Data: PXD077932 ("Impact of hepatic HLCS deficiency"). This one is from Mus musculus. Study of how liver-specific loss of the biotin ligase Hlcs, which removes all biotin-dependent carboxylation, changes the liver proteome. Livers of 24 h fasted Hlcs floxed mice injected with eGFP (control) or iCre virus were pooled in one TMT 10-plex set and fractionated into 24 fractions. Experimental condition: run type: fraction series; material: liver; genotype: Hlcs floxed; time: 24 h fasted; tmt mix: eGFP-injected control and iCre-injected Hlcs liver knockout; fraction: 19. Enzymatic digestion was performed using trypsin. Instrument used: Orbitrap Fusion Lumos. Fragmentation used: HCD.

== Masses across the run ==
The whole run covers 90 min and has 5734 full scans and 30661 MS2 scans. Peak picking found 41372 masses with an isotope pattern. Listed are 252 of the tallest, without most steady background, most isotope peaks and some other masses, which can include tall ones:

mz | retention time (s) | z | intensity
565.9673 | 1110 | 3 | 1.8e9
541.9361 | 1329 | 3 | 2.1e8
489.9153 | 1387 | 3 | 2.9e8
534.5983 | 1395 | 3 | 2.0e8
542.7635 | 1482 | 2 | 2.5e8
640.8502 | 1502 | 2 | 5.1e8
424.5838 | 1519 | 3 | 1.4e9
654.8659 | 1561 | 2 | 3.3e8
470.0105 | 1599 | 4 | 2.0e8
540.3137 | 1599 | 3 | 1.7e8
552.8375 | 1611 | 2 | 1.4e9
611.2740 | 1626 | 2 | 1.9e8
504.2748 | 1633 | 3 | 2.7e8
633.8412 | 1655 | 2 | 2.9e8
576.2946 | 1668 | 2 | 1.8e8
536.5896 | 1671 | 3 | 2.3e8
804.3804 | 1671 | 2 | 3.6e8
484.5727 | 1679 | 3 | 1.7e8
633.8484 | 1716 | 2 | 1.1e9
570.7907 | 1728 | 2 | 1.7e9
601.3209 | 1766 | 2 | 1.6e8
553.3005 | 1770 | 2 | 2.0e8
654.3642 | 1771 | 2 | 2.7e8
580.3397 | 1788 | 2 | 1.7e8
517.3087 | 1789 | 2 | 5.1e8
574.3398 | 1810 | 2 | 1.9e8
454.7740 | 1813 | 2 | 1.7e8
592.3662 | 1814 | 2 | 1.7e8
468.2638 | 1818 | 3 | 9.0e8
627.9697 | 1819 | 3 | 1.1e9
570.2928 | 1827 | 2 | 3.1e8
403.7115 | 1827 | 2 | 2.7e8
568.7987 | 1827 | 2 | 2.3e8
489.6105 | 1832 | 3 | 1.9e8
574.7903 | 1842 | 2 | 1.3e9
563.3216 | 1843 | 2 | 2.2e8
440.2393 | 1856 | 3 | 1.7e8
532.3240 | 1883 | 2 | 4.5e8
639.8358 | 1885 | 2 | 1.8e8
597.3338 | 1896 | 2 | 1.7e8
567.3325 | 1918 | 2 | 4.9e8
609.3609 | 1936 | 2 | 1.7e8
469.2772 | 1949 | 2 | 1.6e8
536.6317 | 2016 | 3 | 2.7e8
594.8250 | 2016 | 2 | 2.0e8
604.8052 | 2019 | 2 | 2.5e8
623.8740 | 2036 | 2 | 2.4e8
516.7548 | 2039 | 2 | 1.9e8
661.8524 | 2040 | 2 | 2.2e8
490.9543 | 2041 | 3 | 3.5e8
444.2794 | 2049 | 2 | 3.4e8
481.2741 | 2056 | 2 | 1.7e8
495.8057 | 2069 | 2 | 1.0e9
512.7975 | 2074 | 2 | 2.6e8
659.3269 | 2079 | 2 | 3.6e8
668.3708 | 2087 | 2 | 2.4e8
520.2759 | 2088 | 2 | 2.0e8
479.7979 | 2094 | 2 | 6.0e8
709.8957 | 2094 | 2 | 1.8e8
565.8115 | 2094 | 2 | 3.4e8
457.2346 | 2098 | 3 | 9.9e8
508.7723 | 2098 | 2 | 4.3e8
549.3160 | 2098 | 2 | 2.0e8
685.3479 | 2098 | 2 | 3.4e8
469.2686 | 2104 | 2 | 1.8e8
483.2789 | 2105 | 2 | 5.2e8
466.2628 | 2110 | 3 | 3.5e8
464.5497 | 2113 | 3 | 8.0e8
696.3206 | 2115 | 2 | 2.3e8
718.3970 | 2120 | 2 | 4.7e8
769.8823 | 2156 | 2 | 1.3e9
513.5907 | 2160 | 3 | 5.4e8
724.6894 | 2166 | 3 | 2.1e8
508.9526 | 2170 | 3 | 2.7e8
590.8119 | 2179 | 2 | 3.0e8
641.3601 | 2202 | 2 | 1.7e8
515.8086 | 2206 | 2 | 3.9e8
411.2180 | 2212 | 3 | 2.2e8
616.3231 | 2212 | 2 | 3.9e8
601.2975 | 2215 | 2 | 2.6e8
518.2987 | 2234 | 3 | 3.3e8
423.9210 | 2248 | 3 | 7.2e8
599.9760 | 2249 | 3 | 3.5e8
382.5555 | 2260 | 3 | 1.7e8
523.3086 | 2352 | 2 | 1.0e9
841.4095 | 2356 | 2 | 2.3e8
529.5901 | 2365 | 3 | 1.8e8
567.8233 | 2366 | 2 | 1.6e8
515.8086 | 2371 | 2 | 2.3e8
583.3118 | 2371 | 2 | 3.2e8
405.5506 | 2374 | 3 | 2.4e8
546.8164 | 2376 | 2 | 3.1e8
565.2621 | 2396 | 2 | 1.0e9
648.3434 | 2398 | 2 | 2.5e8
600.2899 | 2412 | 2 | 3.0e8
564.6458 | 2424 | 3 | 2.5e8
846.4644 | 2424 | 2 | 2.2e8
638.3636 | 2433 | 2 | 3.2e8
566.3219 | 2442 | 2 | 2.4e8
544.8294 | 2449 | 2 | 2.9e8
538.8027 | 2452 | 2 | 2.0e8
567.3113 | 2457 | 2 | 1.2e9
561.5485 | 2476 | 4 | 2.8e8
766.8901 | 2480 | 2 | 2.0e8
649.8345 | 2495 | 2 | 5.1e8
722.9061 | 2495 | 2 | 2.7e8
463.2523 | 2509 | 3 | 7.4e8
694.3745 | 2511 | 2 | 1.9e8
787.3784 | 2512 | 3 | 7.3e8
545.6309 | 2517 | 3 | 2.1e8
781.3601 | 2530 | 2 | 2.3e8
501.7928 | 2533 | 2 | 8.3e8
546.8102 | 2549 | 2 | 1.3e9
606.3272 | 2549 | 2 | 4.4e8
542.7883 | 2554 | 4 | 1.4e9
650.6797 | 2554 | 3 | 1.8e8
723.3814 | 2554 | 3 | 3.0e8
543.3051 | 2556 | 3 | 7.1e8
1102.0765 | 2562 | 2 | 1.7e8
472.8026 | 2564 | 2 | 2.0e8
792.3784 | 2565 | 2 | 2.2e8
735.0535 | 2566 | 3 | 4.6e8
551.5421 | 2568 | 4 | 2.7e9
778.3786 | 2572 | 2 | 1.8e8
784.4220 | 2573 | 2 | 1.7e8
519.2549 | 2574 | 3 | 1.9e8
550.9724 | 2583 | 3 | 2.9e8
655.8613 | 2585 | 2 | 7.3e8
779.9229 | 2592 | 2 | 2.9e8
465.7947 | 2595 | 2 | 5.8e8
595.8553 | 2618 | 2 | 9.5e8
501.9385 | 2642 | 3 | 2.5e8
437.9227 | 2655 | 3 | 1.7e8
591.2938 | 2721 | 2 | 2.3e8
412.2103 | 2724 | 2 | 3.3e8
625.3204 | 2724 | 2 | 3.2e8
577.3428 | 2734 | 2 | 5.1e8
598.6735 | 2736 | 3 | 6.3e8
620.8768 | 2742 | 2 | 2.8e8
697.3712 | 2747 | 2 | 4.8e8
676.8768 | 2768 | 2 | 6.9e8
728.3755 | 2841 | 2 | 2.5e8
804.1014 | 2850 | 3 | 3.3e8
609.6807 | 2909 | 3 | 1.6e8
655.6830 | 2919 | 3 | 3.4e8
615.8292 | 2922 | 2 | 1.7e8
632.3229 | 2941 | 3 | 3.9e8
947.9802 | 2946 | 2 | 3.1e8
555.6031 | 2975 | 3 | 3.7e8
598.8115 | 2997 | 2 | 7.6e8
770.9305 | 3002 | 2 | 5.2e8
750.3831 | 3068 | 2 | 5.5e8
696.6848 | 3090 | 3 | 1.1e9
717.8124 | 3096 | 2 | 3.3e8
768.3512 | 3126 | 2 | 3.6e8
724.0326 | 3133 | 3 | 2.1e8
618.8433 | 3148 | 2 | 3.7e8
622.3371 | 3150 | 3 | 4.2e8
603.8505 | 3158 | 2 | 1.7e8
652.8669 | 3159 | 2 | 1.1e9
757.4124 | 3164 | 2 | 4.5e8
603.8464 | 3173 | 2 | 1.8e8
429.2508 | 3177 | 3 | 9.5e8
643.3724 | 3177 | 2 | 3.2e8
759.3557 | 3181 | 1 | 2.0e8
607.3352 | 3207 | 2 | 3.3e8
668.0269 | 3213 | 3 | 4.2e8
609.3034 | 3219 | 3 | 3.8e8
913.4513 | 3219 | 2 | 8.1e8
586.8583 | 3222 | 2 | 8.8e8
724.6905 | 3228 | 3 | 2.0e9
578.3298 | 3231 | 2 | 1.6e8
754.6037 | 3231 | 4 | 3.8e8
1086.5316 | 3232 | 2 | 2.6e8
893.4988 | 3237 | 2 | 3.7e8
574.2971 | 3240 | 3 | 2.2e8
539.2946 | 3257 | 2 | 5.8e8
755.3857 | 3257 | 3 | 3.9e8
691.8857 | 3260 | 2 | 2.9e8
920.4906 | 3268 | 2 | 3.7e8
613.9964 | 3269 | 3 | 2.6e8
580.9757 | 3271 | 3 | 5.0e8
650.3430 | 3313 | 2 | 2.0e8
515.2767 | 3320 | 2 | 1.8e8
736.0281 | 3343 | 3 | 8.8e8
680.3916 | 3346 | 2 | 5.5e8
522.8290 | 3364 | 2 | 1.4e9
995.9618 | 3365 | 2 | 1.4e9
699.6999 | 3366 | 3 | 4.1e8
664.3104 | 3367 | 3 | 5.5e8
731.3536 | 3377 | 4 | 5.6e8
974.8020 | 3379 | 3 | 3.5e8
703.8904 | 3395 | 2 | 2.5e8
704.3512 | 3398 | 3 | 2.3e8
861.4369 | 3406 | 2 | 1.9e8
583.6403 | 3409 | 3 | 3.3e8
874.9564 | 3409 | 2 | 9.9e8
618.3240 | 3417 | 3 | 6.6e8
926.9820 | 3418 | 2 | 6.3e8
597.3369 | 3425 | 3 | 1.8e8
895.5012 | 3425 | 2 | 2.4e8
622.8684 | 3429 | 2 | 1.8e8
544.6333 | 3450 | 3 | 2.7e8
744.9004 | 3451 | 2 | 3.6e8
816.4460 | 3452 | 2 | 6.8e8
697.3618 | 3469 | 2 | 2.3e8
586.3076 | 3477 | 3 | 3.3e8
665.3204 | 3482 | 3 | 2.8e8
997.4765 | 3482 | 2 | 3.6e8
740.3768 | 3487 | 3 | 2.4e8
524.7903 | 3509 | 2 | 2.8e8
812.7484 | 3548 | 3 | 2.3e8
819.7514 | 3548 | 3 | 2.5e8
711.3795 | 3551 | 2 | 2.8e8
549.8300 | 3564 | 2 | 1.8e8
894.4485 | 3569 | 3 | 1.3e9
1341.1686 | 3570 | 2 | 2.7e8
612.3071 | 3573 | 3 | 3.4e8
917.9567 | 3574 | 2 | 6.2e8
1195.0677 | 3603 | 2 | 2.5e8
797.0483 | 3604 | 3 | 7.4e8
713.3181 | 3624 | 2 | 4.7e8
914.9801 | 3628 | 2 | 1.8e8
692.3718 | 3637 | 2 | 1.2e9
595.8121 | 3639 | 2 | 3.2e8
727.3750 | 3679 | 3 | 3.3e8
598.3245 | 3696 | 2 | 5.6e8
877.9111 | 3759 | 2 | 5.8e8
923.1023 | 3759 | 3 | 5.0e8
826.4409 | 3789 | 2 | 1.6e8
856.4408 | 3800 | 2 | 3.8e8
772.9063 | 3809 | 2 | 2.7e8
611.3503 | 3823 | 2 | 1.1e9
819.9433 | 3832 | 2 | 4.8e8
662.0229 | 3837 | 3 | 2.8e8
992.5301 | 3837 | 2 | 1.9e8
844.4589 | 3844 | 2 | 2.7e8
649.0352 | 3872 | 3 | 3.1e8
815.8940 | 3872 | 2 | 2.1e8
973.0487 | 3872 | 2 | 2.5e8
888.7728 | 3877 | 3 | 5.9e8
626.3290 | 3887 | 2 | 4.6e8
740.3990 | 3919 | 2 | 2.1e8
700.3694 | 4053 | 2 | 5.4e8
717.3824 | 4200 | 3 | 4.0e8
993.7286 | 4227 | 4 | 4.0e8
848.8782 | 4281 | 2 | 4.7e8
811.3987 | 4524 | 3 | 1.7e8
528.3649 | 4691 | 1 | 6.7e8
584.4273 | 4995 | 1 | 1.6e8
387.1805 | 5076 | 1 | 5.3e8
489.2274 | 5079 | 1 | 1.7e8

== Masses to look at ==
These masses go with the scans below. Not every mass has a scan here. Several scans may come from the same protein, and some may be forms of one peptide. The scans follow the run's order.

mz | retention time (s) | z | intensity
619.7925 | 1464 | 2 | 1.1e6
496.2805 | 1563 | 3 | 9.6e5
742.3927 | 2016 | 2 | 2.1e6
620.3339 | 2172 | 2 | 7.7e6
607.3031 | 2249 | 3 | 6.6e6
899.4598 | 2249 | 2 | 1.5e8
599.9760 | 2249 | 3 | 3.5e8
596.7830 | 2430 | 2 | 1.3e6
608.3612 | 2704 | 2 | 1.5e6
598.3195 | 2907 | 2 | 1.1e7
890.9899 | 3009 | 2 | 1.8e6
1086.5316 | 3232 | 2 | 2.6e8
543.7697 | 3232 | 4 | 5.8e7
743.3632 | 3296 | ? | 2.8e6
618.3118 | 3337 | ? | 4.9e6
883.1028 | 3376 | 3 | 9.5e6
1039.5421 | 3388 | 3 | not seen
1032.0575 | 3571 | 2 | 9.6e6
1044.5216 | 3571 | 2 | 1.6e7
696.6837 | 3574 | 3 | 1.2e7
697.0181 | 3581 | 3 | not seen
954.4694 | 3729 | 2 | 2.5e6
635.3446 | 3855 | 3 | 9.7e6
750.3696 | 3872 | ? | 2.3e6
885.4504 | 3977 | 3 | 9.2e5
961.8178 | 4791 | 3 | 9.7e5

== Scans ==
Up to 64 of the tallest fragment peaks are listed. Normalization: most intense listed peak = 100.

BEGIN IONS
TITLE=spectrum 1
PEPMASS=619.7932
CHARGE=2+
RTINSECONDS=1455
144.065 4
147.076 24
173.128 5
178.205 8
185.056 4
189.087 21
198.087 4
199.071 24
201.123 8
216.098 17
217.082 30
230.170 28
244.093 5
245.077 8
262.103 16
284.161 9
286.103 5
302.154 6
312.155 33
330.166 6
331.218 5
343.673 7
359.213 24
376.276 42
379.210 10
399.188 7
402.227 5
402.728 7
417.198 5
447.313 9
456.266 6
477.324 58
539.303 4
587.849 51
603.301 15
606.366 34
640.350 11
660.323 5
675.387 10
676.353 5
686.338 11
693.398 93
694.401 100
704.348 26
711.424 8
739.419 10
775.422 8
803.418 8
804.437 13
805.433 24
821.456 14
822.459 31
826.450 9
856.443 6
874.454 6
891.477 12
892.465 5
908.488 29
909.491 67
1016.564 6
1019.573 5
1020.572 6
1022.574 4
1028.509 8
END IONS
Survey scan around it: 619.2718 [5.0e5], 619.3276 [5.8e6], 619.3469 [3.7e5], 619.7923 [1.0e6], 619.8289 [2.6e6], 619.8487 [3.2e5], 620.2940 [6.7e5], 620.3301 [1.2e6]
Labelled peaks: 147.076 is y1, 230.170 is tag ion, 244.093 is y2-H2O, 245.077 is y2-NH3, 262.103 is y2, 331.218 is a1, 359.213 is b1, 456.266 is b2, 539.303 is b3-CH4SO, 603.301 is b3, 640.350 is b4-CH4SO, 676.353 is a4, 686.338 is b4-H2O, 704.348 is b4, 739.419 is b5-CH4SO, 775.422 is a5, 803.418 is b5, 826.450 is b6-CH4SO, 1028.509 is b8-CH4SO
Rank 1: (+229.16)-EPM(+15.99)TVSSDQ
Confidence in the match: probable
Not ruled out: n/a
Source protein: Carbonic anhydrase 3 (Ca3, P16015)

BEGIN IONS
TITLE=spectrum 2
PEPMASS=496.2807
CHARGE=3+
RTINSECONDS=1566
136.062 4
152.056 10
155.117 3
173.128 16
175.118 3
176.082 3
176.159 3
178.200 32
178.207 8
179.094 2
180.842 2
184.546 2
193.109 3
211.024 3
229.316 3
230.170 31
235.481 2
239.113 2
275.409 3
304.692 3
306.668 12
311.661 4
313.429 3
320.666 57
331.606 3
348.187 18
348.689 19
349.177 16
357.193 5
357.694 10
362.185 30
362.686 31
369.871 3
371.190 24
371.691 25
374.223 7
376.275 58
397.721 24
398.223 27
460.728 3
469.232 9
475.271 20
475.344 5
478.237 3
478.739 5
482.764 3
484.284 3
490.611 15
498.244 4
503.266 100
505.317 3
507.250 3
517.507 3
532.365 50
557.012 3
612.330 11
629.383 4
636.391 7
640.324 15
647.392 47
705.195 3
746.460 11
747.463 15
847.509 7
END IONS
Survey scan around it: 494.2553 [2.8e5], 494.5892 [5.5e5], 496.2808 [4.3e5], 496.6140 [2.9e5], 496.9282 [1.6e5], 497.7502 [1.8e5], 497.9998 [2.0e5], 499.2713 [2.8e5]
Labelled peaks: 230.170 is tag ion, 239.113 is int(HT), 311.661 is b4-H2O 2+, 320.666 is b4 2+, 362.185 is b5-H2O 2+, 371.190 is b5 2+, 374.223 is b2, 376.275 is y1, 469.232 is b7-H2O 2+, 475.271 is a3, 475.344 is y2, 478.237 is b7 2+, 503.266 is b3, 532.365 is y3, 612.330 is a4, 629.383 is y4-H2O, 640.324 is b4, 647.392 is y4, 746.460 is y5, 847.509 is y6
Rank 1: (+229.16)-GSEHTVDGVK(+229.16)
Confidence in the match: confident
Not ruled out: n/a
Source protein: Carbonic anhydrase 3 (Ca3, P16015)

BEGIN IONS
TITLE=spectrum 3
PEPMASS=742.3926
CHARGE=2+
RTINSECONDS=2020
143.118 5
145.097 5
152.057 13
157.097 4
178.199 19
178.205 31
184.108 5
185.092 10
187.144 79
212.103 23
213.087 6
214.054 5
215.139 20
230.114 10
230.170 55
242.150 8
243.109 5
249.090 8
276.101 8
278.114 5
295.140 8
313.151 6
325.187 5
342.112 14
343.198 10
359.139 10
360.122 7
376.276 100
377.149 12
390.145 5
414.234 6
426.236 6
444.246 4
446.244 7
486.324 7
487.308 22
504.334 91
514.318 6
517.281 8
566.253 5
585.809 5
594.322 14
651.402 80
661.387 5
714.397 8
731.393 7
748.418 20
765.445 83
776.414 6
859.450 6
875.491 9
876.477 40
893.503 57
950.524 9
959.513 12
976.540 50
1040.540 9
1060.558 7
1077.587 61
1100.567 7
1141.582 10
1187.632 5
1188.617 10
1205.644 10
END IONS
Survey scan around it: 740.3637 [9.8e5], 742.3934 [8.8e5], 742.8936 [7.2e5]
Labelled peaks: 187.144 is a2, 212.103 is int(QT-H2O), 215.139 is b2, 230.114 is int(QT), 230.170 is tag ion, 242.150 is int(LQ), 243.109 is int(QN), 249.090 is int(TM(+15.99)), 276.101 is int(M(+15.99)Q), 325.187 is b3-H2O, 343.198 is b3, 359.139 is int(QTM(+15.99)-H2O), 376.276 is y1, 377.149 is int(QTM(+15.99)), 390.145 is int(M(+15.99)QN), 426.236 is b4-H2O, 444.246 is b4, 486.324 is y2-H2O, 487.308 is y2-NH3, 504.334 is y2, 651.402 is y3, 748.418 is y4-NH3, 765.445 is y4, 876.477 is y5-NH3, 893.503 is y5, 976.540 is y6-CH4SO, 1040.540 is y6, 1077.587 is y7-CH4SO, 1141.582 is y7, 1205.644 is y8-CH4SO
Rank 1: TLQTM(+15.99)QNFQK(+229.16)
Confidence in the match: confident
Not ruled out: n/a
Source protein: Charged multivesicular body protein 2b (Chmp2b, Q8BJF9)

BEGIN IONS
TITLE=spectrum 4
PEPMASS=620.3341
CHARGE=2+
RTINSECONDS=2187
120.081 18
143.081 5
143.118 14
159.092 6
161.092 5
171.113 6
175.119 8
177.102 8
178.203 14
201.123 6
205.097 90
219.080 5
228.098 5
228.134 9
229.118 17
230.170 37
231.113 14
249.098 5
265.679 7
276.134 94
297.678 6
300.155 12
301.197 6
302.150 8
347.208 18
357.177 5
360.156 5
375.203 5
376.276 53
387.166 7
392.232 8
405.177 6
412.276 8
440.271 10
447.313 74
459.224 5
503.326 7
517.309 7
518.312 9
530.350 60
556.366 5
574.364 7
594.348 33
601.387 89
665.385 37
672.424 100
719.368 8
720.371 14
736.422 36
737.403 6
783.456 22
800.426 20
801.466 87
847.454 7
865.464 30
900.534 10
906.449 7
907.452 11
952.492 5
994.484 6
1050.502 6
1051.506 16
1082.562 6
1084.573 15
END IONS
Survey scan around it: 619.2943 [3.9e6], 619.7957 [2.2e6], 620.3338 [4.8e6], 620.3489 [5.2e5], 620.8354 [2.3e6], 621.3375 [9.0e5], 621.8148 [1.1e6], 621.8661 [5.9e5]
Labelled peaks: 120.081 is immonium F, 177.102 is a2, 205.097 is b2, 228.134 is int(GAV), 230.170 is tag ion, 276.134 is b3, 300.155 is int(AVE), 347.208 is a4, 357.177 is int(GAVE), 375.203 is b4, 376.276 is y1, 447.313 is y2, 530.350 is y3-CH4SO, 594.348 is y3, 601.387 is y4-CH4SO, 665.385 is y4, 672.424 is y5-CH4SO, 736.422 is y5, 801.466 is y6-CH4SO, 847.454 is y6-H2O, 865.464 is y6, 900.534 is y7-CH4SO
Rank 1: FGAVEAAM(+15.99)AK(+229.16)
Confidence in the match: confident
Not ruled out: n/a
Source protein: Prostaglandin E synthase 2 (Ptges2, Q8BWM0)

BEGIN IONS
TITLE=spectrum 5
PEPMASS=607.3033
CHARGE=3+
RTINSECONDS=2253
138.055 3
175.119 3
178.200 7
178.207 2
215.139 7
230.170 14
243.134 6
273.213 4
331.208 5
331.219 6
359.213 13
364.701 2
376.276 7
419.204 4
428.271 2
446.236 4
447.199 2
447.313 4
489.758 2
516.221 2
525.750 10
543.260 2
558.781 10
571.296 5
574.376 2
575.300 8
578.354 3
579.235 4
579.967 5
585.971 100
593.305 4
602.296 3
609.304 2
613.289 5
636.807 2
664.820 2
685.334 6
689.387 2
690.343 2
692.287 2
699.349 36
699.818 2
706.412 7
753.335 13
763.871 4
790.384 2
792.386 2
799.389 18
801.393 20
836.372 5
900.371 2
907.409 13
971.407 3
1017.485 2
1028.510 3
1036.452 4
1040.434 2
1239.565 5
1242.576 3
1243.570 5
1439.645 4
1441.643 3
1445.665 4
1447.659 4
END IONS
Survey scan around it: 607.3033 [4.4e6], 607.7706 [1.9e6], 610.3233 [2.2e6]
Labelled peaks: 230.170 is tag ion, 331.219 is a1, 359.213 is b1, 376.276 is y1, 428.271 is a2, 447.313 is y2, 558.781 is y8 2+, 578.354 is y3, 585.971 is p-CH4SO 3+, 609.304 is y9 2+, 689.387 is y4-NH3, 706.412 is y4, 1017.485 is y7
Rank 1: (+229.16)-EPM(+15.99)TVSSDQMAK(+229.16) with a sodium ion in place of a proton (+21.982 Da) (unlocalised)
Confidence in the match: possible
Not ruled out: n/a
Source protein: Carbonic anhydrase 3 (Ca3, P16015), if the peptide is right

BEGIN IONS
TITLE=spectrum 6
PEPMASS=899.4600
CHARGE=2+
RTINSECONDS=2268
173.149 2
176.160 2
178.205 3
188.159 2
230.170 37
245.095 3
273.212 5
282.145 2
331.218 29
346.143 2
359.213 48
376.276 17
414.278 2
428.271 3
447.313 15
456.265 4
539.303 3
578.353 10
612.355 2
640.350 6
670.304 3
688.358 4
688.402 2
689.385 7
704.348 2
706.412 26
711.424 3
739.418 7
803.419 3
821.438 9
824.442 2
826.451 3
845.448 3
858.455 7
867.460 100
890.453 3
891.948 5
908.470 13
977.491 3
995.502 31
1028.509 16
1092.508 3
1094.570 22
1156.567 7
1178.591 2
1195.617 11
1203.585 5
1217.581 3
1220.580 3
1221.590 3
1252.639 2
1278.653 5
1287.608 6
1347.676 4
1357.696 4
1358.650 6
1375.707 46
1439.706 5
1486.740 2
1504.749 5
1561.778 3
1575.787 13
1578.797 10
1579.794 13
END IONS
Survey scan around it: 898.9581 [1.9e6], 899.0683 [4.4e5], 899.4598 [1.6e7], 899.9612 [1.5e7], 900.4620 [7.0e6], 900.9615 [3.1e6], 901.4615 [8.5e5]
Relative to scan 1, this peptide measures about 559.33 Da heavier. Shared peaks include scan 1's b1, b2, b4 and b5. Shifted by that mass: scan 1's y1 to 706.412 (y4 here), y2 to 821.438 (y5 here).
Labelled peaks: 230.170 is tag ion, 245.095 is int(PM(+15.99)), 331.218 is a1, 346.143 is int(PM(+15.99)T), 359.213 is b1, 376.276 is y1, 428.271 is a2, 447.313 is y2, 456.265 is b2, 539.303 is b3-CH4SO, 578.353 is y3, 640.350 is b4-CH4SO, 688.402 is y4-H2O, 689.385 is y4-NH3, 704.348 is b4, 706.412 is y4, 739.418 is b5-CH4SO, 803.419 is b5, 821.438 is y5, 826.451 is b6-CH4SO, 867.460 is p-CH4SO 2+, 890.453 is b6, 908.470 is y6, 995.502 is y7, 1028.509 is b8-CH4SO, 1092.508 is b8, 1094.570 is y8, 1156.567 is b9-CH4SO, 1178.591 is y9-NH3, 1195.617 is y9, 1278.653 is y10-CH4SO, 1287.608 is b10-CH4SO, 1358.650 is b11-CH4SO, 1375.707 is y11-CH4SO, 1439.706 is y11
Rank 1: (+229.16)-EPM(+15.99)TVSSDQMAK(+229.16)
Confidence in the match: confident
Not ruled out: n/a
Source protein: Carbonic anhydrase 3 (Ca3, P16015)

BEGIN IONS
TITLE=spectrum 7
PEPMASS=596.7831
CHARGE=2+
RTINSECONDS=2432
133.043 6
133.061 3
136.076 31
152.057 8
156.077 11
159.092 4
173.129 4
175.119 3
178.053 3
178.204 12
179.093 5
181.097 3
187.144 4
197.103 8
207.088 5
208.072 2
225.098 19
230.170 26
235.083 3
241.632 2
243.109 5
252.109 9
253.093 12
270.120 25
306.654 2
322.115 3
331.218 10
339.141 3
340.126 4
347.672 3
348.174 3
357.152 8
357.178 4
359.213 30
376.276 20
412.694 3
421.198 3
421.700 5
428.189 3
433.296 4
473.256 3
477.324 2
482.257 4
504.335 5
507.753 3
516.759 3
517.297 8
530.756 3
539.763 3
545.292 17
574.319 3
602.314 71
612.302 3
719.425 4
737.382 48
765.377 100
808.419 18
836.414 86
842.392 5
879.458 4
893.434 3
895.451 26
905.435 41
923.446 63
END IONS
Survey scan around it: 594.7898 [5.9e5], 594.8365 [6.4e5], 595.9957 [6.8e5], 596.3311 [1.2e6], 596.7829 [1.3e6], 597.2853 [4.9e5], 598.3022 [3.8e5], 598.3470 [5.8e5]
Labelled peaks: 133.061 is y1, 136.076 is immonium Y, 159.092 is immonium W, 197.103 is int(SH-CO), 207.088 is int(SH-H2O), 225.098 is int(SH), 230.170 is tag ion, 252.109 is y2-H2O, 253.093 is y2-NH3, 270.120 is y2, 331.218 is a1, 339.141 is y3-H2O, 340.126 is y3-NH3, 357.152 is y3, 359.213 is b1, 428.189 is y4, 517.297 is a2, 530.756 is b7 2+, 545.292 is b2, 574.319 is a3, 602.314 is b3, 737.382 is a4, 765.377 is b4, 808.419 is a5, 836.414 is b5, 895.451 is a6, 905.435 is b6-H2O, 923.446 is b6
Rank 1: (+229.16)-EWGYASHN
Confidence in the match: confident
Not ruled out: n/a
Source protein: Carbonic anhydrase 3 (Ca3, P16015)

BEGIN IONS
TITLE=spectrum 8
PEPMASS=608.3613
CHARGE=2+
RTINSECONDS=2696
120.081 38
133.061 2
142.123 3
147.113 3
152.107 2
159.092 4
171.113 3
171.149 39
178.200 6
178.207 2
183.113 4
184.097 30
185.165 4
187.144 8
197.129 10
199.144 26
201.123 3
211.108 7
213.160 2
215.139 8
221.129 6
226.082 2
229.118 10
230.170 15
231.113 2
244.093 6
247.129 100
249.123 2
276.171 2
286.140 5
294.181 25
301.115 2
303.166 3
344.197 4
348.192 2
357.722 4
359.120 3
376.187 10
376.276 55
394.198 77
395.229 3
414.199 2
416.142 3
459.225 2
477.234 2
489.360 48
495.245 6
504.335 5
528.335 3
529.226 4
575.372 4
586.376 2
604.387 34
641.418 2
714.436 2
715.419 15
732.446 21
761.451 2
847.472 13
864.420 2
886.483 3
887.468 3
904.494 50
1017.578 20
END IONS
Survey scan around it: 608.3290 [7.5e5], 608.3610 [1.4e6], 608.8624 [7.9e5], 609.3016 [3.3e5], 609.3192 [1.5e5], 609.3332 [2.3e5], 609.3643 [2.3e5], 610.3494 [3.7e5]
Labelled peaks: 171.113 is int(LG), 171.149 is a2, 185.165 is int(VL-CO), 199.144 is b2, 201.123 is int(DL-CO), 213.160 is int(VL), 229.118 is int(DL), 230.170 is tag ion, 244.093 is int(DQ), 286.140 is int(LGD), 301.115 is int(GDQ), 357.722 is y4-H2O 2+, 359.120 is int(DQD), 376.276 is y1, 414.199 is int(LGDQ), 416.142 is int(GDQD), 489.360 is y2, 586.376 is y3-H2O, 604.387 is y3, 714.436 is y4-H2O, 715.419 is y4-NH3, 732.446 is y4, 847.472 is y5, 886.483 is y6-H2O, 887.468 is y6-NH3, 904.494 is y6, 1017.578 is y7
Rank 1: VVLGDQDLK(+229.16)
Confidence in the match: confident
Not ruled out: n/a
Source protein: Factor VII-activating protease (Habp2, Q8K0D2)

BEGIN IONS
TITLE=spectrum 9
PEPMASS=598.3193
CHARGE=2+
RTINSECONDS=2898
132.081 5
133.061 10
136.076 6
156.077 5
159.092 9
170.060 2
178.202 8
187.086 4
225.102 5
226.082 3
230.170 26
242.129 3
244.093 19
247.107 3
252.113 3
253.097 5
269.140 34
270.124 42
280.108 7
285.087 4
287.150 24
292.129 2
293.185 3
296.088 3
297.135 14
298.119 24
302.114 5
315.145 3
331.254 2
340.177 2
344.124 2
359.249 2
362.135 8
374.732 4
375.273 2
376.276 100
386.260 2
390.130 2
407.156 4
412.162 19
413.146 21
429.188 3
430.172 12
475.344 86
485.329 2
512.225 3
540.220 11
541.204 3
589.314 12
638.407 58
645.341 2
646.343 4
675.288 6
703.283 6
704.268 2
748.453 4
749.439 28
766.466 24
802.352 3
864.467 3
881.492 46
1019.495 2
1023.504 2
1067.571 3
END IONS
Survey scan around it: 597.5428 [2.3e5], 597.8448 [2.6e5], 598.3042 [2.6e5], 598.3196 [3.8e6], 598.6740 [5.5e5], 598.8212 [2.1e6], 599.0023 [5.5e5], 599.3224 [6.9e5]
Labelled peaks: 136.076 is immonium Y, 159.092 is immonium W, 230.170 is tag ion, 244.093 is int(DQ), 287.150 is a2, 292.129 is int(QY), 297.135 is b2-H2O, 298.119 is b2-NH3, 302.114 is int(WD), 315.145 is b2, 359.249 is y1-NH3, 376.276 is y1, 407.156 is int(DQY), 412.162 is b3-H2O, 413.146 is b3-NH3, 430.172 is b3, 475.344 is y2, 540.220 is b4-H2O, 541.204 is b4-NH3, 589.314 is p-H2O 2+, 638.407 is y3, 703.283 is b5-H2O, 704.268 is b5-NH3, 748.453 is y4-H2O, 749.439 is y4-NH3, 766.466 is y4, 802.352 is b6-H2O, 864.467 is y5-NH3, 881.492 is y5, 1067.571 is y6
Rank 1: QWDQYVK(+229.16)
Confidence in the match: confident
Not ruled out: n/a
Source protein: Phosphatidylcholine transfer protein (Pctp, P53808)

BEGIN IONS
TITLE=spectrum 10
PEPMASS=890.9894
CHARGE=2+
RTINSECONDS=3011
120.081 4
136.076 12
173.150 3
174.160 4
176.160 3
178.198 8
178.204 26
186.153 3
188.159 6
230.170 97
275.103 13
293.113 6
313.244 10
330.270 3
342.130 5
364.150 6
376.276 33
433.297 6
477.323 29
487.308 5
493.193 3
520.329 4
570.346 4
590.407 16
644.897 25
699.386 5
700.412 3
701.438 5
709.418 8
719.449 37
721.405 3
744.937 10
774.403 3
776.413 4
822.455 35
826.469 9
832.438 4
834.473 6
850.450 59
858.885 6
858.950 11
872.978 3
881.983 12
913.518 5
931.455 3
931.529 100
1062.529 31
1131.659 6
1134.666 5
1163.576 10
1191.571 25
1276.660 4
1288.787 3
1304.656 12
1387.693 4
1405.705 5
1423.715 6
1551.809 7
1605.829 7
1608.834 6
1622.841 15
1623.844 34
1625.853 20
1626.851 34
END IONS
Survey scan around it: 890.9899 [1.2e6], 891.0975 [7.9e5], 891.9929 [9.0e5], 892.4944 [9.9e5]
Labelled peaks: 136.076 is immonium Y, 230.170 is tag ion, 275.103 is b2-H2O, 293.113 is b2, 342.130 is int(PDE), 364.150 is b3, 376.276 is y1, 477.323 is y2, 487.308 is int(EK(+229.16)), 493.193 is b4, 570.346 is int(K(+229.16)PD), 590.407 is y3, 644.897 is y7 2+, 699.386 is int(EK(+229.16)PD), 700.412 is y8-H2O 2+, 701.438 is y4-H2O, 709.418 is y8 2+, 719.449 is y4, 721.405 is int(YAEK(+229.16)), 744.937 is y9 2+, 822.455 is a5, 826.469 is y10 2+, 832.438 is b5-H2O, 834.473 is y5, 850.450 is b5, 881.983 is p-H2O 2+, 913.518 is y6-H2O, 931.529 is y6, 1062.529 is b7, 1163.576 is a8, 1191.571 is b8, 1276.660 is a9, 1288.787 is y7, 1304.656 is b9, 1387.693 is b10-H2O, 1405.705 is b10
Rank 1: (+42.01)-SYAEK(+229.16)PDEITK(+229.16)
Confidence in the match: confident
Not ruled out: n/a
Source protein: Glucose-induced degradation protein 8 homolog (Gid8, Q9D7M1)

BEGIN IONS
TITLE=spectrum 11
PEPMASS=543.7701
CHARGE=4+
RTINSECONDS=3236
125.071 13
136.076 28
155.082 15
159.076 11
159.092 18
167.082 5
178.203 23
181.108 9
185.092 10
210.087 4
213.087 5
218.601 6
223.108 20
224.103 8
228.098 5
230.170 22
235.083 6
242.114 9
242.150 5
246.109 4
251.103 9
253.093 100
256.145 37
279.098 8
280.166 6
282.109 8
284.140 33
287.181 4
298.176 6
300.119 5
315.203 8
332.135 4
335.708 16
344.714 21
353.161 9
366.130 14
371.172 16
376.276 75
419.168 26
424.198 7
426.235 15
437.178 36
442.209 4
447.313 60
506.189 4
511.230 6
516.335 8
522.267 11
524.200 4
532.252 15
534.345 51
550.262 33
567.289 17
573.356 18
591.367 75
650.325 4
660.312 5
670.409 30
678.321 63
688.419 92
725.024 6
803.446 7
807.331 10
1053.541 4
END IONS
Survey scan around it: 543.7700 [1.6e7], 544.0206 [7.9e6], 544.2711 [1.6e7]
Labelled peaks: 136.076 is immonium Y, 155.082 is int(PG), 159.076 is int(SA), 159.092 is immonium W, 167.082 is int(PS-H2O), 185.092 is int(PS), 210.087 is b4-H2O 2+, 213.087 is int(DP), 223.108 is int(SY-CO), 224.103 is int(PGS-H2O), 228.098 is int(SAS-H2O), 230.170 is tag ion, 235.083 is b2-H2O, 242.114 is int(PGS), 242.150 is int(LQ), 246.109 is int(SAS), 251.103 is int(SY), 253.093 is b2, 256.145 is int(PW-CO), 279.098 is int(YD), 280.166 is int(PSL-H2O), 282.109 is int(DPS-H2O), 284.140 is int(PW), 287.181 is y4-H2O 2+, 298.176 is int(PSL), 300.119 is int(DPS), 332.135 is b3-H2O, 335.708 is y5-H2O 2+, 344.714 is y5 2+, 353.161 is int(PWS-H2O), 366.130 is int(SYD), 371.172 is int(PWS), 376.276 is y1, 419.168 is b4-H2O, 426.235 is int(PSLQ), 437.178 is b4, 442.209 is int(PWSA), 447.313 is y2, 516.335 is y3-H2O, 522.267 is a5, 532.252 is b5-H2O, 534.345 is y3, 550.262 is b5, 573.356 is y4-H2O, 591.367 is y4, 650.325 is a6, 660.312 is b6-H2O, 670.409 is y5-H2O, 678.321 is b6, 688.419 is y5, 803.446 is y6, 1053.541 is y8
Rank 1: HDPSLQPWSASYDPGSAK(+229.16)
Confidence in the match: confident
Not ruled out: n/a
Source protein: Carbonic anhydrase 3 (Ca3, P16015)

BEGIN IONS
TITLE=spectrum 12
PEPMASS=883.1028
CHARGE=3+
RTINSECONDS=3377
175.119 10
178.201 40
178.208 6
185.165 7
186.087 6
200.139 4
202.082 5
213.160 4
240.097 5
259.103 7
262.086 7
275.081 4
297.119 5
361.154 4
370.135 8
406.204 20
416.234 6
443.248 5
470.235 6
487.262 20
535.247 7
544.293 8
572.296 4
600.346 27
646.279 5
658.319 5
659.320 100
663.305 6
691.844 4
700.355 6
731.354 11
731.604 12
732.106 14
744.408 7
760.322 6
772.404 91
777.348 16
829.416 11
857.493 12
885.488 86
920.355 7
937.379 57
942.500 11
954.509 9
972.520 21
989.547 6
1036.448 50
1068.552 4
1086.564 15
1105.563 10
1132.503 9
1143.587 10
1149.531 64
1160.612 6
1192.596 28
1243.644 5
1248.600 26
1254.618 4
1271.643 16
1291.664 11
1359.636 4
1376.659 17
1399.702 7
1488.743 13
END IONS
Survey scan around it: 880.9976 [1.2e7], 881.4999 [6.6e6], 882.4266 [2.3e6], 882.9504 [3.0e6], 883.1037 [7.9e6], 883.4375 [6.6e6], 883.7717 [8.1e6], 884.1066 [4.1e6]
Labelled peaks: 175.119 is y1, 185.165 is int(VL-CO), 186.087 is int(GQ), 202.082 is int(SN), 213.160 is int(VL), 259.103 is int(SNG), 275.081 is int(C(+57.02)N), 406.204 is y4, 416.234 is b2, 535.247 is y5, 544.293 is b3, 646.279 is y6-NH3, 659.320 is b4, 663.305 is y6, 744.408 is a5, 760.322 is y7-NH3, 772.404 is b5, 777.348 is y7, 857.493 is a6, 885.488 is b6, 920.355 is y8-NH3, 937.379 is y8, 954.509 is b7-H2O, 972.520 is b7, 1036.448 is y9, 1068.552 is b8-H2O, 1086.564 is b8, 1132.503 is y10-NH3, 1143.587 is b9, 1149.531 is y10, 1243.644 is a10, 1248.600 is y11, 1254.618 is b10-NH3, 1271.643 is b10, 1359.636 is y12-NH3, 1376.659 is y12, 1399.702 is b11
Rank 1: (+229.16)-GEQDLISNGQQVLVC(+57.02)NQEGSSR
Confidence in the match: confident
Not ruled out: n/a
Source protein: ATP-dependent (S)-NAD(P)H-hydrate dehydratase (Naxd, Q9CZ42)

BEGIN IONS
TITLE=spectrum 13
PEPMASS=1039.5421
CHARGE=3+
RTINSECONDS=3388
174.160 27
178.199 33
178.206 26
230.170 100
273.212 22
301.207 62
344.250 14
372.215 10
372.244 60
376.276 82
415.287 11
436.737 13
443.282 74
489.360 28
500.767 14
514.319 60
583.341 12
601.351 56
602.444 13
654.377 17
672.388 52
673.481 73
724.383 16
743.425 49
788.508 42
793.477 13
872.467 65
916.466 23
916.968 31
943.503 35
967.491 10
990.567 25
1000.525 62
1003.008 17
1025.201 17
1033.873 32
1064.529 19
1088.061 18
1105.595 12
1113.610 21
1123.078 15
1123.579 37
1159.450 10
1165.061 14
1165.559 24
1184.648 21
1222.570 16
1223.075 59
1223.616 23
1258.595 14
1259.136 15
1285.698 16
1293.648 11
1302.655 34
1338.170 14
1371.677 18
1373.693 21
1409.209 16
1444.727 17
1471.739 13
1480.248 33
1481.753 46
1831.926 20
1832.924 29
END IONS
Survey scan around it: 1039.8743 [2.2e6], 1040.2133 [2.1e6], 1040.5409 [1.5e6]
Labelled peaks: 230.170 is tag ion, 273.212 is a1, 301.207 is b1, 344.250 is a2, 372.244 is b2, 376.276 is y1, 415.287 is a3, 443.282 is b3, 489.360 is y2, 514.319 is b4, 583.341 is b5-H2O, 601.351 is b5, 602.444 is y3, 654.377 is b6-H2O, 672.388 is b6, 673.481 is y4, 724.383 is y11 2+, 743.425 is b7, 788.508 is y5, 872.467 is b8, 916.466 is y15 2+, 916.968 is y15 2+ iso1, 943.503 is b9, 990.567 is y7, 1000.525 is b10, 1033.873 is p-NH3 3+, 1105.595 is y8, 1113.610 is b11, 1123.078 is y20 2+, 1123.579 is y20 2+ iso1, 1165.061 is b23 2+, 1165.559 is b23 2+ iso1, 1184.648 is b12, 1222.570 is b24 2+, 1285.698 is b13, 1293.648 is y24-NH3 2+, 1831.926 is y15, 1832.924 is y15 iso1
Rank 1: (+229.16)-AAAASAAEAGIATPGTEGERDSDDALLK(+229.16)
Confidence in the match: confident
Not ruled out: n/a
Source protein: a variant or close relative of 26S proteasome non-ATPase regulatory subunit 4 (Psmd4, O35226)

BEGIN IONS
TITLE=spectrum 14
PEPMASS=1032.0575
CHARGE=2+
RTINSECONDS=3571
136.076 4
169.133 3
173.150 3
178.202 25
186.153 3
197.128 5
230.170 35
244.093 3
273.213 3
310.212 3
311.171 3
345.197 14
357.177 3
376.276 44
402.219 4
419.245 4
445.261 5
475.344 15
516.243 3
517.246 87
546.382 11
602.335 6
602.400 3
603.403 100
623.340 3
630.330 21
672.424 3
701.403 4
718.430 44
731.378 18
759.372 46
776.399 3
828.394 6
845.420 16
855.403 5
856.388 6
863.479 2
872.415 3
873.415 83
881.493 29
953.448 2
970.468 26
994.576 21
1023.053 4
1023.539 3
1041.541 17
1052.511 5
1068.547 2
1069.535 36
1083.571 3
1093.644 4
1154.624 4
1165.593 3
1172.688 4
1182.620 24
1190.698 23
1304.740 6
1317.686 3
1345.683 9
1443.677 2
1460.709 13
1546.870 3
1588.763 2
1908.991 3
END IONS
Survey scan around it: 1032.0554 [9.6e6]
Labelled peaks: 136.076 is immonium Y, 169.133 is int(PV-CO), 197.128 is int(PV), 230.170 is tag ion, 244.093 is int(EN), 310.212 is int(PVL), 311.171 is int(NPV), 345.197 is b1, 357.177 is int(LEN), 376.276 is y1, 402.219 is b2, 475.344 is y2, 517.246 is b3, 546.382 is y3, 602.335 is a4, 603.403 is y4, 630.330 is b4, 701.403 is y5-NH3, 718.430 is y5, 731.378 is a5, 759.372 is b5, 845.420 is a6, 855.403 is b6-H2O, 856.388 is b6-NH3, 873.415 is b6, 881.493 is y6, 953.448 is b7-NH3, 970.468 is b7, 994.576 is y7, 1023.053 is p-H2O 2+, 1023.539 is p-NH3 2+, 1041.541 is a8, 1052.511 is b8-NH3, 1069.535 is b8, 1093.644 is y8, 1154.624 is a9, 1165.593 is b9-NH3, 1182.620 is b9, 1190.698 is y9, 1304.740 is y10, 1317.686 is a10, 1345.683 is b10, 1443.677 is b11-NH3, 1460.709 is b11, 1546.870 is y12, 1588.763 is b13
Rank 1: (+229.16)-DGDLENPVLYN(+0.98)GAVK(+229.16)
Confidence in the match: confident
Not ruled out: n/a
Source protein: Endoplasmic reticulum resident protein 29 (Erp29, P57759)

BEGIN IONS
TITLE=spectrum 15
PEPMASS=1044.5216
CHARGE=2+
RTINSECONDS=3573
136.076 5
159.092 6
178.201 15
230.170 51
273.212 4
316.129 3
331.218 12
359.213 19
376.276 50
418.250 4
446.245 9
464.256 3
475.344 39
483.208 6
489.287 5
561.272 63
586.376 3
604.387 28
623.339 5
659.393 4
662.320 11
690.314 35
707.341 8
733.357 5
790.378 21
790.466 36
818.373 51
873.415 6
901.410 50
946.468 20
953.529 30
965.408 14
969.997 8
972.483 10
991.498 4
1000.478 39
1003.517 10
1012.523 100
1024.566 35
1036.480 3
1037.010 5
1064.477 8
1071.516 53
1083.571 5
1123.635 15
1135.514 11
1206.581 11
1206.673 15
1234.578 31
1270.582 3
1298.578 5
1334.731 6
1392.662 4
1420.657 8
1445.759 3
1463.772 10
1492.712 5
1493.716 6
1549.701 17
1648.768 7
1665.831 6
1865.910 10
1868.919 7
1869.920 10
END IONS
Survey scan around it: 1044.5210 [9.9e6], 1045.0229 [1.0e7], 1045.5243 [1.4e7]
Labelled peaks: 136.076 is immonium Y, 159.092 is immonium W, 230.170 is tag ion, 316.129 is int(WE), 331.218 is a1, 359.213 is b1, 376.276 is y1, 418.250 is a2, 446.245 is b2, 475.344 is y2, 561.272 is b3, 586.376 is y3-H2O, 604.387 is y3, 662.320 is a4, 690.314 is b4, 790.378 is a5, 790.466 is y4, 818.373 is b5, 901.410 is b6-CH4SO, 953.529 is y5, 965.408 is b6, 1000.478 is b7-CH4SO, 1012.523 is p-CH4SO 2+, 1024.566 is y6, 1036.480 is a7, 1064.477 is b7, 1071.516 is b8-CH4SO, 1123.635 is y7, 1135.514 is b8, 1206.673 is y8-CH4SO, 1234.578 is b9-CH4SO, 1270.582 is a9, 1298.578 is b9, 1334.731 is y9-CH4SO, 1420.657 is b10-CH4SO, 1463.772 is y10-CH4SO, 1549.701 is b11-CH4SO, 1648.768 is b12-CH4SO, 1665.831 is y12-CH4SO
Rank 1: (+229.16)-ESDEQM(+15.99)VAYWEVK(+229.16)
Confidence in the match: confident
Not ruled out: n/a
Source protein: Phosphatidylcholine transfer protein (Pctp, P53808)

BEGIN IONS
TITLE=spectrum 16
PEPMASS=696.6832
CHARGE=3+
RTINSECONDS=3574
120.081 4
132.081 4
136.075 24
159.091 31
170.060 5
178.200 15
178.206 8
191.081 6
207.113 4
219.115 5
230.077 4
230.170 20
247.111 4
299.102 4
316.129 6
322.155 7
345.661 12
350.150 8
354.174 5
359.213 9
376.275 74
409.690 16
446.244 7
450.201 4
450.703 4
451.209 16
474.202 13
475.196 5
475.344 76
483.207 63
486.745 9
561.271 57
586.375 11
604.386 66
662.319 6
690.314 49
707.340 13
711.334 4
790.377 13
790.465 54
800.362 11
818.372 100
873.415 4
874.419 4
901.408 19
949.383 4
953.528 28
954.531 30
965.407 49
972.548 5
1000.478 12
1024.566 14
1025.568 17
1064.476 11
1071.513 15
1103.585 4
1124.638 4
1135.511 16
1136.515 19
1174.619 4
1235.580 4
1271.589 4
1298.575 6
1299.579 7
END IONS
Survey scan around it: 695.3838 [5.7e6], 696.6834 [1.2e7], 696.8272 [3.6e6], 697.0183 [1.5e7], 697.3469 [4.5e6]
The same neutral mass as scan 15, in a different charge state and at about the same time. The peaks in common include scan 15's b8, b9, y1, y2, y3, y4, y5 and y6.
Labelled peaks: 136.075 is immonium Y, 159.091 is immonium W, 219.115 is int(M(+15.99)V-CO), 230.170 is tag ion, 247.111 is int(M(+15.99)V), 316.129 is int(WE), 322.155 is int(YW-CO), 350.150 is int(YW), 359.213 is b1, 376.275 is y1, 446.244 is b2, 475.344 is y2, 561.271 is b3, 586.375 is y3-H2O, 604.386 is y3, 662.319 is a4, 690.314 is b4, 790.377 is a5, 790.465 is y4, 800.362 is b5-H2O, 818.372 is b5, 901.408 is b6-CH4SO, 953.528 is y5, 954.531 is y5 iso1, 965.407 is b6, 1000.478 is b7-CH4SO, 1024.566 is y6, 1025.568 is y6 iso1, 1064.476 is b7, 1071.513 is b8-CH4SO, 1135.511 is b8, 1136.515 is b8 iso1, 1298.575 is b9, 1299.579 is b9 iso1
Rank 1: (+229.16)-ESDEQM(+15.99)VAYWEVK(+229.16)
Confidence in the match: confident
Not ruled out: n/a
Source protein: Phosphatidylcholine transfer protein (Pctp, P53808)

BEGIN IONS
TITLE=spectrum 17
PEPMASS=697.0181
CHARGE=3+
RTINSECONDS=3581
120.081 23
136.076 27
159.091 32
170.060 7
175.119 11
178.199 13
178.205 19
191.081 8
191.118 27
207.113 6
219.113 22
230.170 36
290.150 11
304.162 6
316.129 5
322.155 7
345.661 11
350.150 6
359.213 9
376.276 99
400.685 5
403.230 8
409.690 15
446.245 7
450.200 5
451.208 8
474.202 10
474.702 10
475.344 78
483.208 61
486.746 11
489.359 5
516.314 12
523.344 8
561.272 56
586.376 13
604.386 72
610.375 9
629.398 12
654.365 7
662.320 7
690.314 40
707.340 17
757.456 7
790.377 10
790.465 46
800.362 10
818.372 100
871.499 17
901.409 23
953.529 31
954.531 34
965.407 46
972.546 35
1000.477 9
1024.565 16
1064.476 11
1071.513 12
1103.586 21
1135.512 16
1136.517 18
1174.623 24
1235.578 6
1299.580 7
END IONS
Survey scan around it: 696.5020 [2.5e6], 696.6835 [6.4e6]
Labelled peaks: 136.076 is immonium Y, 159.091 is immonium W, 230.170 is tag ion, 316.129 is int(WE), 322.155 is int(YW-CO), 350.150 is int(YW), 359.213 is b1, 376.276 is y1, 446.245 is b2, 475.344 is y2, 561.272 is b3, 586.376 is y3-H2O, 604.386 is y3, 662.320 is a4, 690.314 is b4, 790.377 is a5, 790.465 is y4, 800.362 is b5-H2O, 818.372 is b5, 901.409 is b6-CH4SO, 953.529 is y5, 954.531 is y5 iso1, 965.407 is b6, 1000.477 is b7-CH4SO, 1024.565 is y6, 1064.476 is b7, 1071.513 is b8-CH4SO, 1135.512 is b8, 1136.517 is b8 iso1
Rank 1: (+229.16)-ESDEQM(+15.99)VAYWEVK(+229.16) at M+1
Confidence in the match: confident
Not ruled out: n/a
Source protein: Phosphatidylcholine transfer protein (Pctp, P53808)

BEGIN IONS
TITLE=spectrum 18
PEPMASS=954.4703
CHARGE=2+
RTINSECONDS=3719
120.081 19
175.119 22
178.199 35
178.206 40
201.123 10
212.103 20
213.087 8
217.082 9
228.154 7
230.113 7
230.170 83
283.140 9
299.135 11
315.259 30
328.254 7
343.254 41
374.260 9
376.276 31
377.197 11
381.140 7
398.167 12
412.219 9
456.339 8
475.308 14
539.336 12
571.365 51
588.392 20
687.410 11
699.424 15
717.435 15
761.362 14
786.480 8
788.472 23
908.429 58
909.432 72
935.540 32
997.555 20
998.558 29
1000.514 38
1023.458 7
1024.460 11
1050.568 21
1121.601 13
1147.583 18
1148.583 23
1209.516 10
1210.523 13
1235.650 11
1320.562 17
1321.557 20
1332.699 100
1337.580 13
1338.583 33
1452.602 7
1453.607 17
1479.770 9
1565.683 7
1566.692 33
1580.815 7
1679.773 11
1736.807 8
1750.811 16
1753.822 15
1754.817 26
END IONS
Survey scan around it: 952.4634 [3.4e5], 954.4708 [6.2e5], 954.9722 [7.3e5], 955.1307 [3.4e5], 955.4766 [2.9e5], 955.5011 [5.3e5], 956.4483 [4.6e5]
Labelled peaks: 120.081 is immonium F, 175.119 is y1, 230.170 is tag ion, 315.259 is a1, 343.254 is b1, 377.197 is y3, 456.339 is b2, 571.365 is b3, 699.424 is b4, 761.362 is y7, 908.429 is y8, 1000.514 is b7, 1023.458 is y9, 1147.583 is b8, 1148.583 is b8 iso1, 1209.516 is y11, 1210.523 is y11 iso1, 1320.562 is y12-NH3, 1321.557 is y12-NH3 iso1, 1337.580 is y12, 1452.602 is y13, 1565.683 is y14
Rank 1: (+229.16)-ILDQGEDFPASEMAR
Confidence in the match: confident
Not ruled out: n/a
Source protein: Endoplasmic reticulum resident protein 29 (Erp29, P57759)

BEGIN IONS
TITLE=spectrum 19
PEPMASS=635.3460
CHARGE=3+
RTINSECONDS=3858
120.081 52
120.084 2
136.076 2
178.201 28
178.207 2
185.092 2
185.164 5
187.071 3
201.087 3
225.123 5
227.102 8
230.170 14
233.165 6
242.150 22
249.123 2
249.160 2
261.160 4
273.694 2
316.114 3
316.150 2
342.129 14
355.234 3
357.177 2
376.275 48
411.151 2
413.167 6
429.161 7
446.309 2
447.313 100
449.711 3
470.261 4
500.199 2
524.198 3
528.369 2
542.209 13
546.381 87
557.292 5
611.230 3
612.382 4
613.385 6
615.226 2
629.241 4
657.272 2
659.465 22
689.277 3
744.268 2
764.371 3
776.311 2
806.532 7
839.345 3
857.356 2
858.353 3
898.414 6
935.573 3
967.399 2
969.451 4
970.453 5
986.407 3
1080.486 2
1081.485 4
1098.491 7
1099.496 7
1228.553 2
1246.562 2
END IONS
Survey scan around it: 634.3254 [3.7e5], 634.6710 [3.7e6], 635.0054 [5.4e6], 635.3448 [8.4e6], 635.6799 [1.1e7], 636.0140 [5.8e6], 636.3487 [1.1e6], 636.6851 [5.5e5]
Labelled peaks: 120.081 is immonium F, 185.092 is int(SP), 187.071 is int(DA), 201.087 is int(AE), 225.123 is b2-NH3, 227.102 is int(PE), 230.170 is tag ion, 233.165 is int(FI-CO), 242.150 is b2, 261.160 is int(FI), 273.694 is y3 2+, 316.114 is int(EDA), 316.150 is int(LDS), 342.129 is int(PED), 355.234 is b3, 357.177 is int(QLD), 376.275 is y1, 413.167 is int(PEDA), 429.161 is int(DSPE), 447.313 is y2, 470.261 is b4, 528.369 is y3-H2O, 542.209 is int(PEDAE), 546.381 is y3, 557.292 is b5, 659.465 is y4, 689.277 is int(PEDAEF), 806.532 is y5, 898.414 is b8, 935.573 is y6, 969.451 is b9, 970.453 is b9 iso1, 1080.486 is b10-H2O, 1098.491 is b10, 1099.496 is b10 iso1
Rank 1: LQLDSPEDAEFIVAK(+229.16)
Confidence in the match: confident
Not ruled out: n/a
Source protein: 26S proteasome non-ATPase regulatory subunit 3 (Psmd3, P14685)

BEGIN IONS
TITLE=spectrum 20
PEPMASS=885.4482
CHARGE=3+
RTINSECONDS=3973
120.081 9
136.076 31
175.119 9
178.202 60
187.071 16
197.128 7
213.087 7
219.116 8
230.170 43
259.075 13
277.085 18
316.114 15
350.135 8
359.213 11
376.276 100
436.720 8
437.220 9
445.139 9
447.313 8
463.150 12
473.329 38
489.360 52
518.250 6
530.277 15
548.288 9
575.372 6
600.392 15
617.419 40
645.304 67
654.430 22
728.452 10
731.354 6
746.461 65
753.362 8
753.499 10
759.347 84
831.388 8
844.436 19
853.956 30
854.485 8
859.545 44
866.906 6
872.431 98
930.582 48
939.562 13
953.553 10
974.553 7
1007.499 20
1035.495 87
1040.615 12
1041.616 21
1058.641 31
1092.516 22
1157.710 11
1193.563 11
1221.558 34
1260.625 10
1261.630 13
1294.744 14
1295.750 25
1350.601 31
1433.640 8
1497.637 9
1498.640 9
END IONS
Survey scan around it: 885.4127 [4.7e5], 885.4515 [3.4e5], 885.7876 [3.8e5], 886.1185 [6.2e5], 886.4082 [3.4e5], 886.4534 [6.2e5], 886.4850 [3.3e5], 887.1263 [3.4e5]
Labelled peaks: 136.076 is immonium Y, 187.071 is int(GE), 230.170 is tag ion, 259.075 is int(EM(+15.99)-H2O), 277.085 is int(EM(+15.99)), 316.114 is int(GEE), 350.135 is int(YGE), 359.213 is b1, 376.276 is y1, 463.150 is int(GEEM(+15.99)), 489.360 is y2, 530.277 is b4, 600.392 is y3-NH3, 617.419 is y3, 645.304 is b5, 728.452 is y4-H2O, 731.354 is a6, 746.461 is y4, 759.347 is b6, 844.436 is a7, 859.545 is y5, 872.431 is b7, 930.582 is y6, 1007.499 is a8, 1035.495 is b8, 1041.616 is y7-NH3, 1058.641 is y7, 1092.516 is b9, 1157.710 is y8, 1193.563 is a10, 1221.558 is b10, 1350.601 is b11, 1433.640 is b12-CH4SO, 1497.637 is b12, 1498.640 is b12 iso1
Rank 1: (+229.16)-EGGGN(+0.98)NLYGEEM(+15.99)VQALEQLK(+229.16)
Confidence in the match: confident
Not ruled out: n/a
Source protein: Glutathione synthetase (Gss, P51855)

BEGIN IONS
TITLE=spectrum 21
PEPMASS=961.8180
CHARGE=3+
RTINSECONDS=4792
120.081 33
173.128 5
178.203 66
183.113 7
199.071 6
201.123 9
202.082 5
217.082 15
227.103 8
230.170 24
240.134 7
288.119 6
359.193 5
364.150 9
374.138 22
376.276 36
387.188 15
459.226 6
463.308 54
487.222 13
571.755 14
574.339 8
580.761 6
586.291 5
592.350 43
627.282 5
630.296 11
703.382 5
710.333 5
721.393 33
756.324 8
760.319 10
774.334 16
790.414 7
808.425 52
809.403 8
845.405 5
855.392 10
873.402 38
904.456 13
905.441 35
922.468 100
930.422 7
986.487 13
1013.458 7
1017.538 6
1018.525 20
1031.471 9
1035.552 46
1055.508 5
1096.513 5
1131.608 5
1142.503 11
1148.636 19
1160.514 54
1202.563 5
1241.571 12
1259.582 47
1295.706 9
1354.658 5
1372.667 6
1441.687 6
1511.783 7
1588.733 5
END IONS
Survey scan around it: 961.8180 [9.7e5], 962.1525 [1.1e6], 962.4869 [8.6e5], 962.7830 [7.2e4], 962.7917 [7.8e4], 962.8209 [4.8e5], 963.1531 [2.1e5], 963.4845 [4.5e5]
Labelled peaks: 120.081 is immonium F, 173.128 is a2, 183.113 is b2-H2O, 199.071 is int(SE-H2O), 201.123 is b2, 202.082 is int(NS), 217.082 is int(SE), 227.103 is int(EP), 230.170 is tag ion, 240.134 is b3-H2O, 288.119 is int(TGE), 359.193 is a4, 364.150 is int(SEF), 374.138 is int(PEM(+15.99)), 376.276 is y1, 387.188 is b4, 463.308 is y2, 487.222 is int(PEM(+15.99)I), 574.339 is y3-H2O, 592.350 is y3, 703.382 is y4-H2O, 721.393 is y4, 760.319 is b7, 790.414 is y5-H2O, 808.425 is y5, 809.403 is b8-CH4SO, 845.405 is a8, 855.392 is b8-H2O, 873.402 is b8, 904.456 is y6-H2O, 905.441 is y6-NH3, 922.468 is y6, 930.422 is b9, 1013.458 is b10-H2O, 1017.538 is y7-H2O, 1018.525 is y7-NH3, 1031.471 is b10, 1035.552 is y7, 1096.513 is b11-CH4SO, 1131.608 is y8-NH3, 1142.503 is b11-H2O, 1148.636 is y8, 1160.514 is b11, 1241.571 is b12-H2O, 1259.582 is b12, 1295.706 is y9, 1354.658 is b13-H2O, 1372.667 is b13, 1441.687 is b14-H2O, 1511.783 is y11, 1588.733 is b15
Rank 1: VTGEPEM(+15.99)IGTEVISEFLINSEESK(+229.16)
Confidence in the match: probable
Not ruled out: n/a
Source protein: Trafficking protein particle complex 8 (Trappc8, A0A286YCX6)

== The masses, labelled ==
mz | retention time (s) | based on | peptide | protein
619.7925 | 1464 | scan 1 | (+229.16)-EPM(+15.99)TVSSDQ | Ca3
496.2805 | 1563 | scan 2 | (+229.16)-GSEHTVDGVK(+229.16) | Ca3
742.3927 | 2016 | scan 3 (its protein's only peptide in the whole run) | TLQTM(+15.99)QNFQK(+229.16) | Chmp2b (rests on one peptide)
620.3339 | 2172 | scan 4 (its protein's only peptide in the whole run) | FGAVEAAM(+15.99)AK(+229.16) | Ptges2 (rests on one peptide)
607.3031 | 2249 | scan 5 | (+229.16)-EPM(+15.99)TVSSDQMAK(+229.16) + a sodium ion in place of a proton (+21.982 Da) (site open) (only a guess) | Ca3, if the peptide is right
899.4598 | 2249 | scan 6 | (+229.16)-EPM(+15.99)TVSSDQMAK(+229.16) | Ca3
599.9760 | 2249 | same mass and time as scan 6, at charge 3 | (+229.16)-EPM(+15.99)TVSSDQMAK(+229.16) | Ca3
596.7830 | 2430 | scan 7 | (+229.16)-EWGYASHN | Ca3
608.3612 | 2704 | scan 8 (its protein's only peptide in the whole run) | VVLGDQDLK(+229.16) | Habp2 (rests on one peptide)
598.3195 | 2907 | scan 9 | QWDQYVK(+229.16) | Pctp
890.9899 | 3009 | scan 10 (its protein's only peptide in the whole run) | (+42.01)-SYAEK(+229.16)PDEITK(+229.16) | Gid8 (rests on one peptide)
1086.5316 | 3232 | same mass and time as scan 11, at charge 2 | HDPSLQPWSASYDPGSAK(+229.16) | Ca3
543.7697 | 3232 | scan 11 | HDPSLQPWSASYDPGSAK(+229.16) | Ca3
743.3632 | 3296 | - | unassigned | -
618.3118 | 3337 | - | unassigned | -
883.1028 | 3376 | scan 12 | (+229.16)-GEQDLISNGQQVLVC(+57.02)NQEGSSR | Naxd
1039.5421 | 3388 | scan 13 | (+229.16)-AAAASAAEAGIATPGTEGERDSDDALLK(+229.16) | a variant or close relative of Psmd4
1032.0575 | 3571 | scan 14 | (+229.16)-DGDLENPVLYN(+0.98)GAVK(+229.16) | Erp29
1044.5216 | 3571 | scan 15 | (+229.16)-ESDEQM(+15.99)VAYWEVK(+229.16) | Pctp
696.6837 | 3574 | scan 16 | (+229.16)-ESDEQM(+15.99)VAYWEVK(+229.16) | Pctp
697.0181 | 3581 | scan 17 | (+229.16)-ESDEQM(+15.99)VAYWEVK(+229.16) at M+1 | Pctp
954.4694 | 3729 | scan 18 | (+229.16)-ILDQGEDFPASEMAR | Erp29
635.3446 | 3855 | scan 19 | LQLDSPEDAEFIVAK(+229.16) | Psmd3
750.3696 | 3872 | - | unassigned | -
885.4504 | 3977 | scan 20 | (+229.16)-EGGGN(+0.98)NLYGEEM(+15.99)VQALEQLK(+229.16) | Gss
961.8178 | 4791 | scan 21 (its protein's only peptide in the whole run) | VTGEPEM(+15.99)IGTEVISEFLINSEESK(+229.16) | Trappc8 (rests on one peptide)

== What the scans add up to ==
- Scans 1, 2, 6, 7 and 11: 5 peptides of Carbonic anhydrase 3 (Ca3, P16015). These scans cover residues 4-11, 40-57, 104-113 and 213-224 of its 260 residues. Scan 5 may belong here too.
- Scans 9, 15, 16 and 17: 2 peptides of Phosphatidylcholine transfer protein (Pctp, P53808). These scans cover residues 80-86 and 92-104 of its 214 residues.
- Scans 14 and 18: 2 peptides of Endoplasmic reticulum resident protein 29 (Erp29, P57759). These scans cover residues 125-139 and 211-225 of its 262 residues.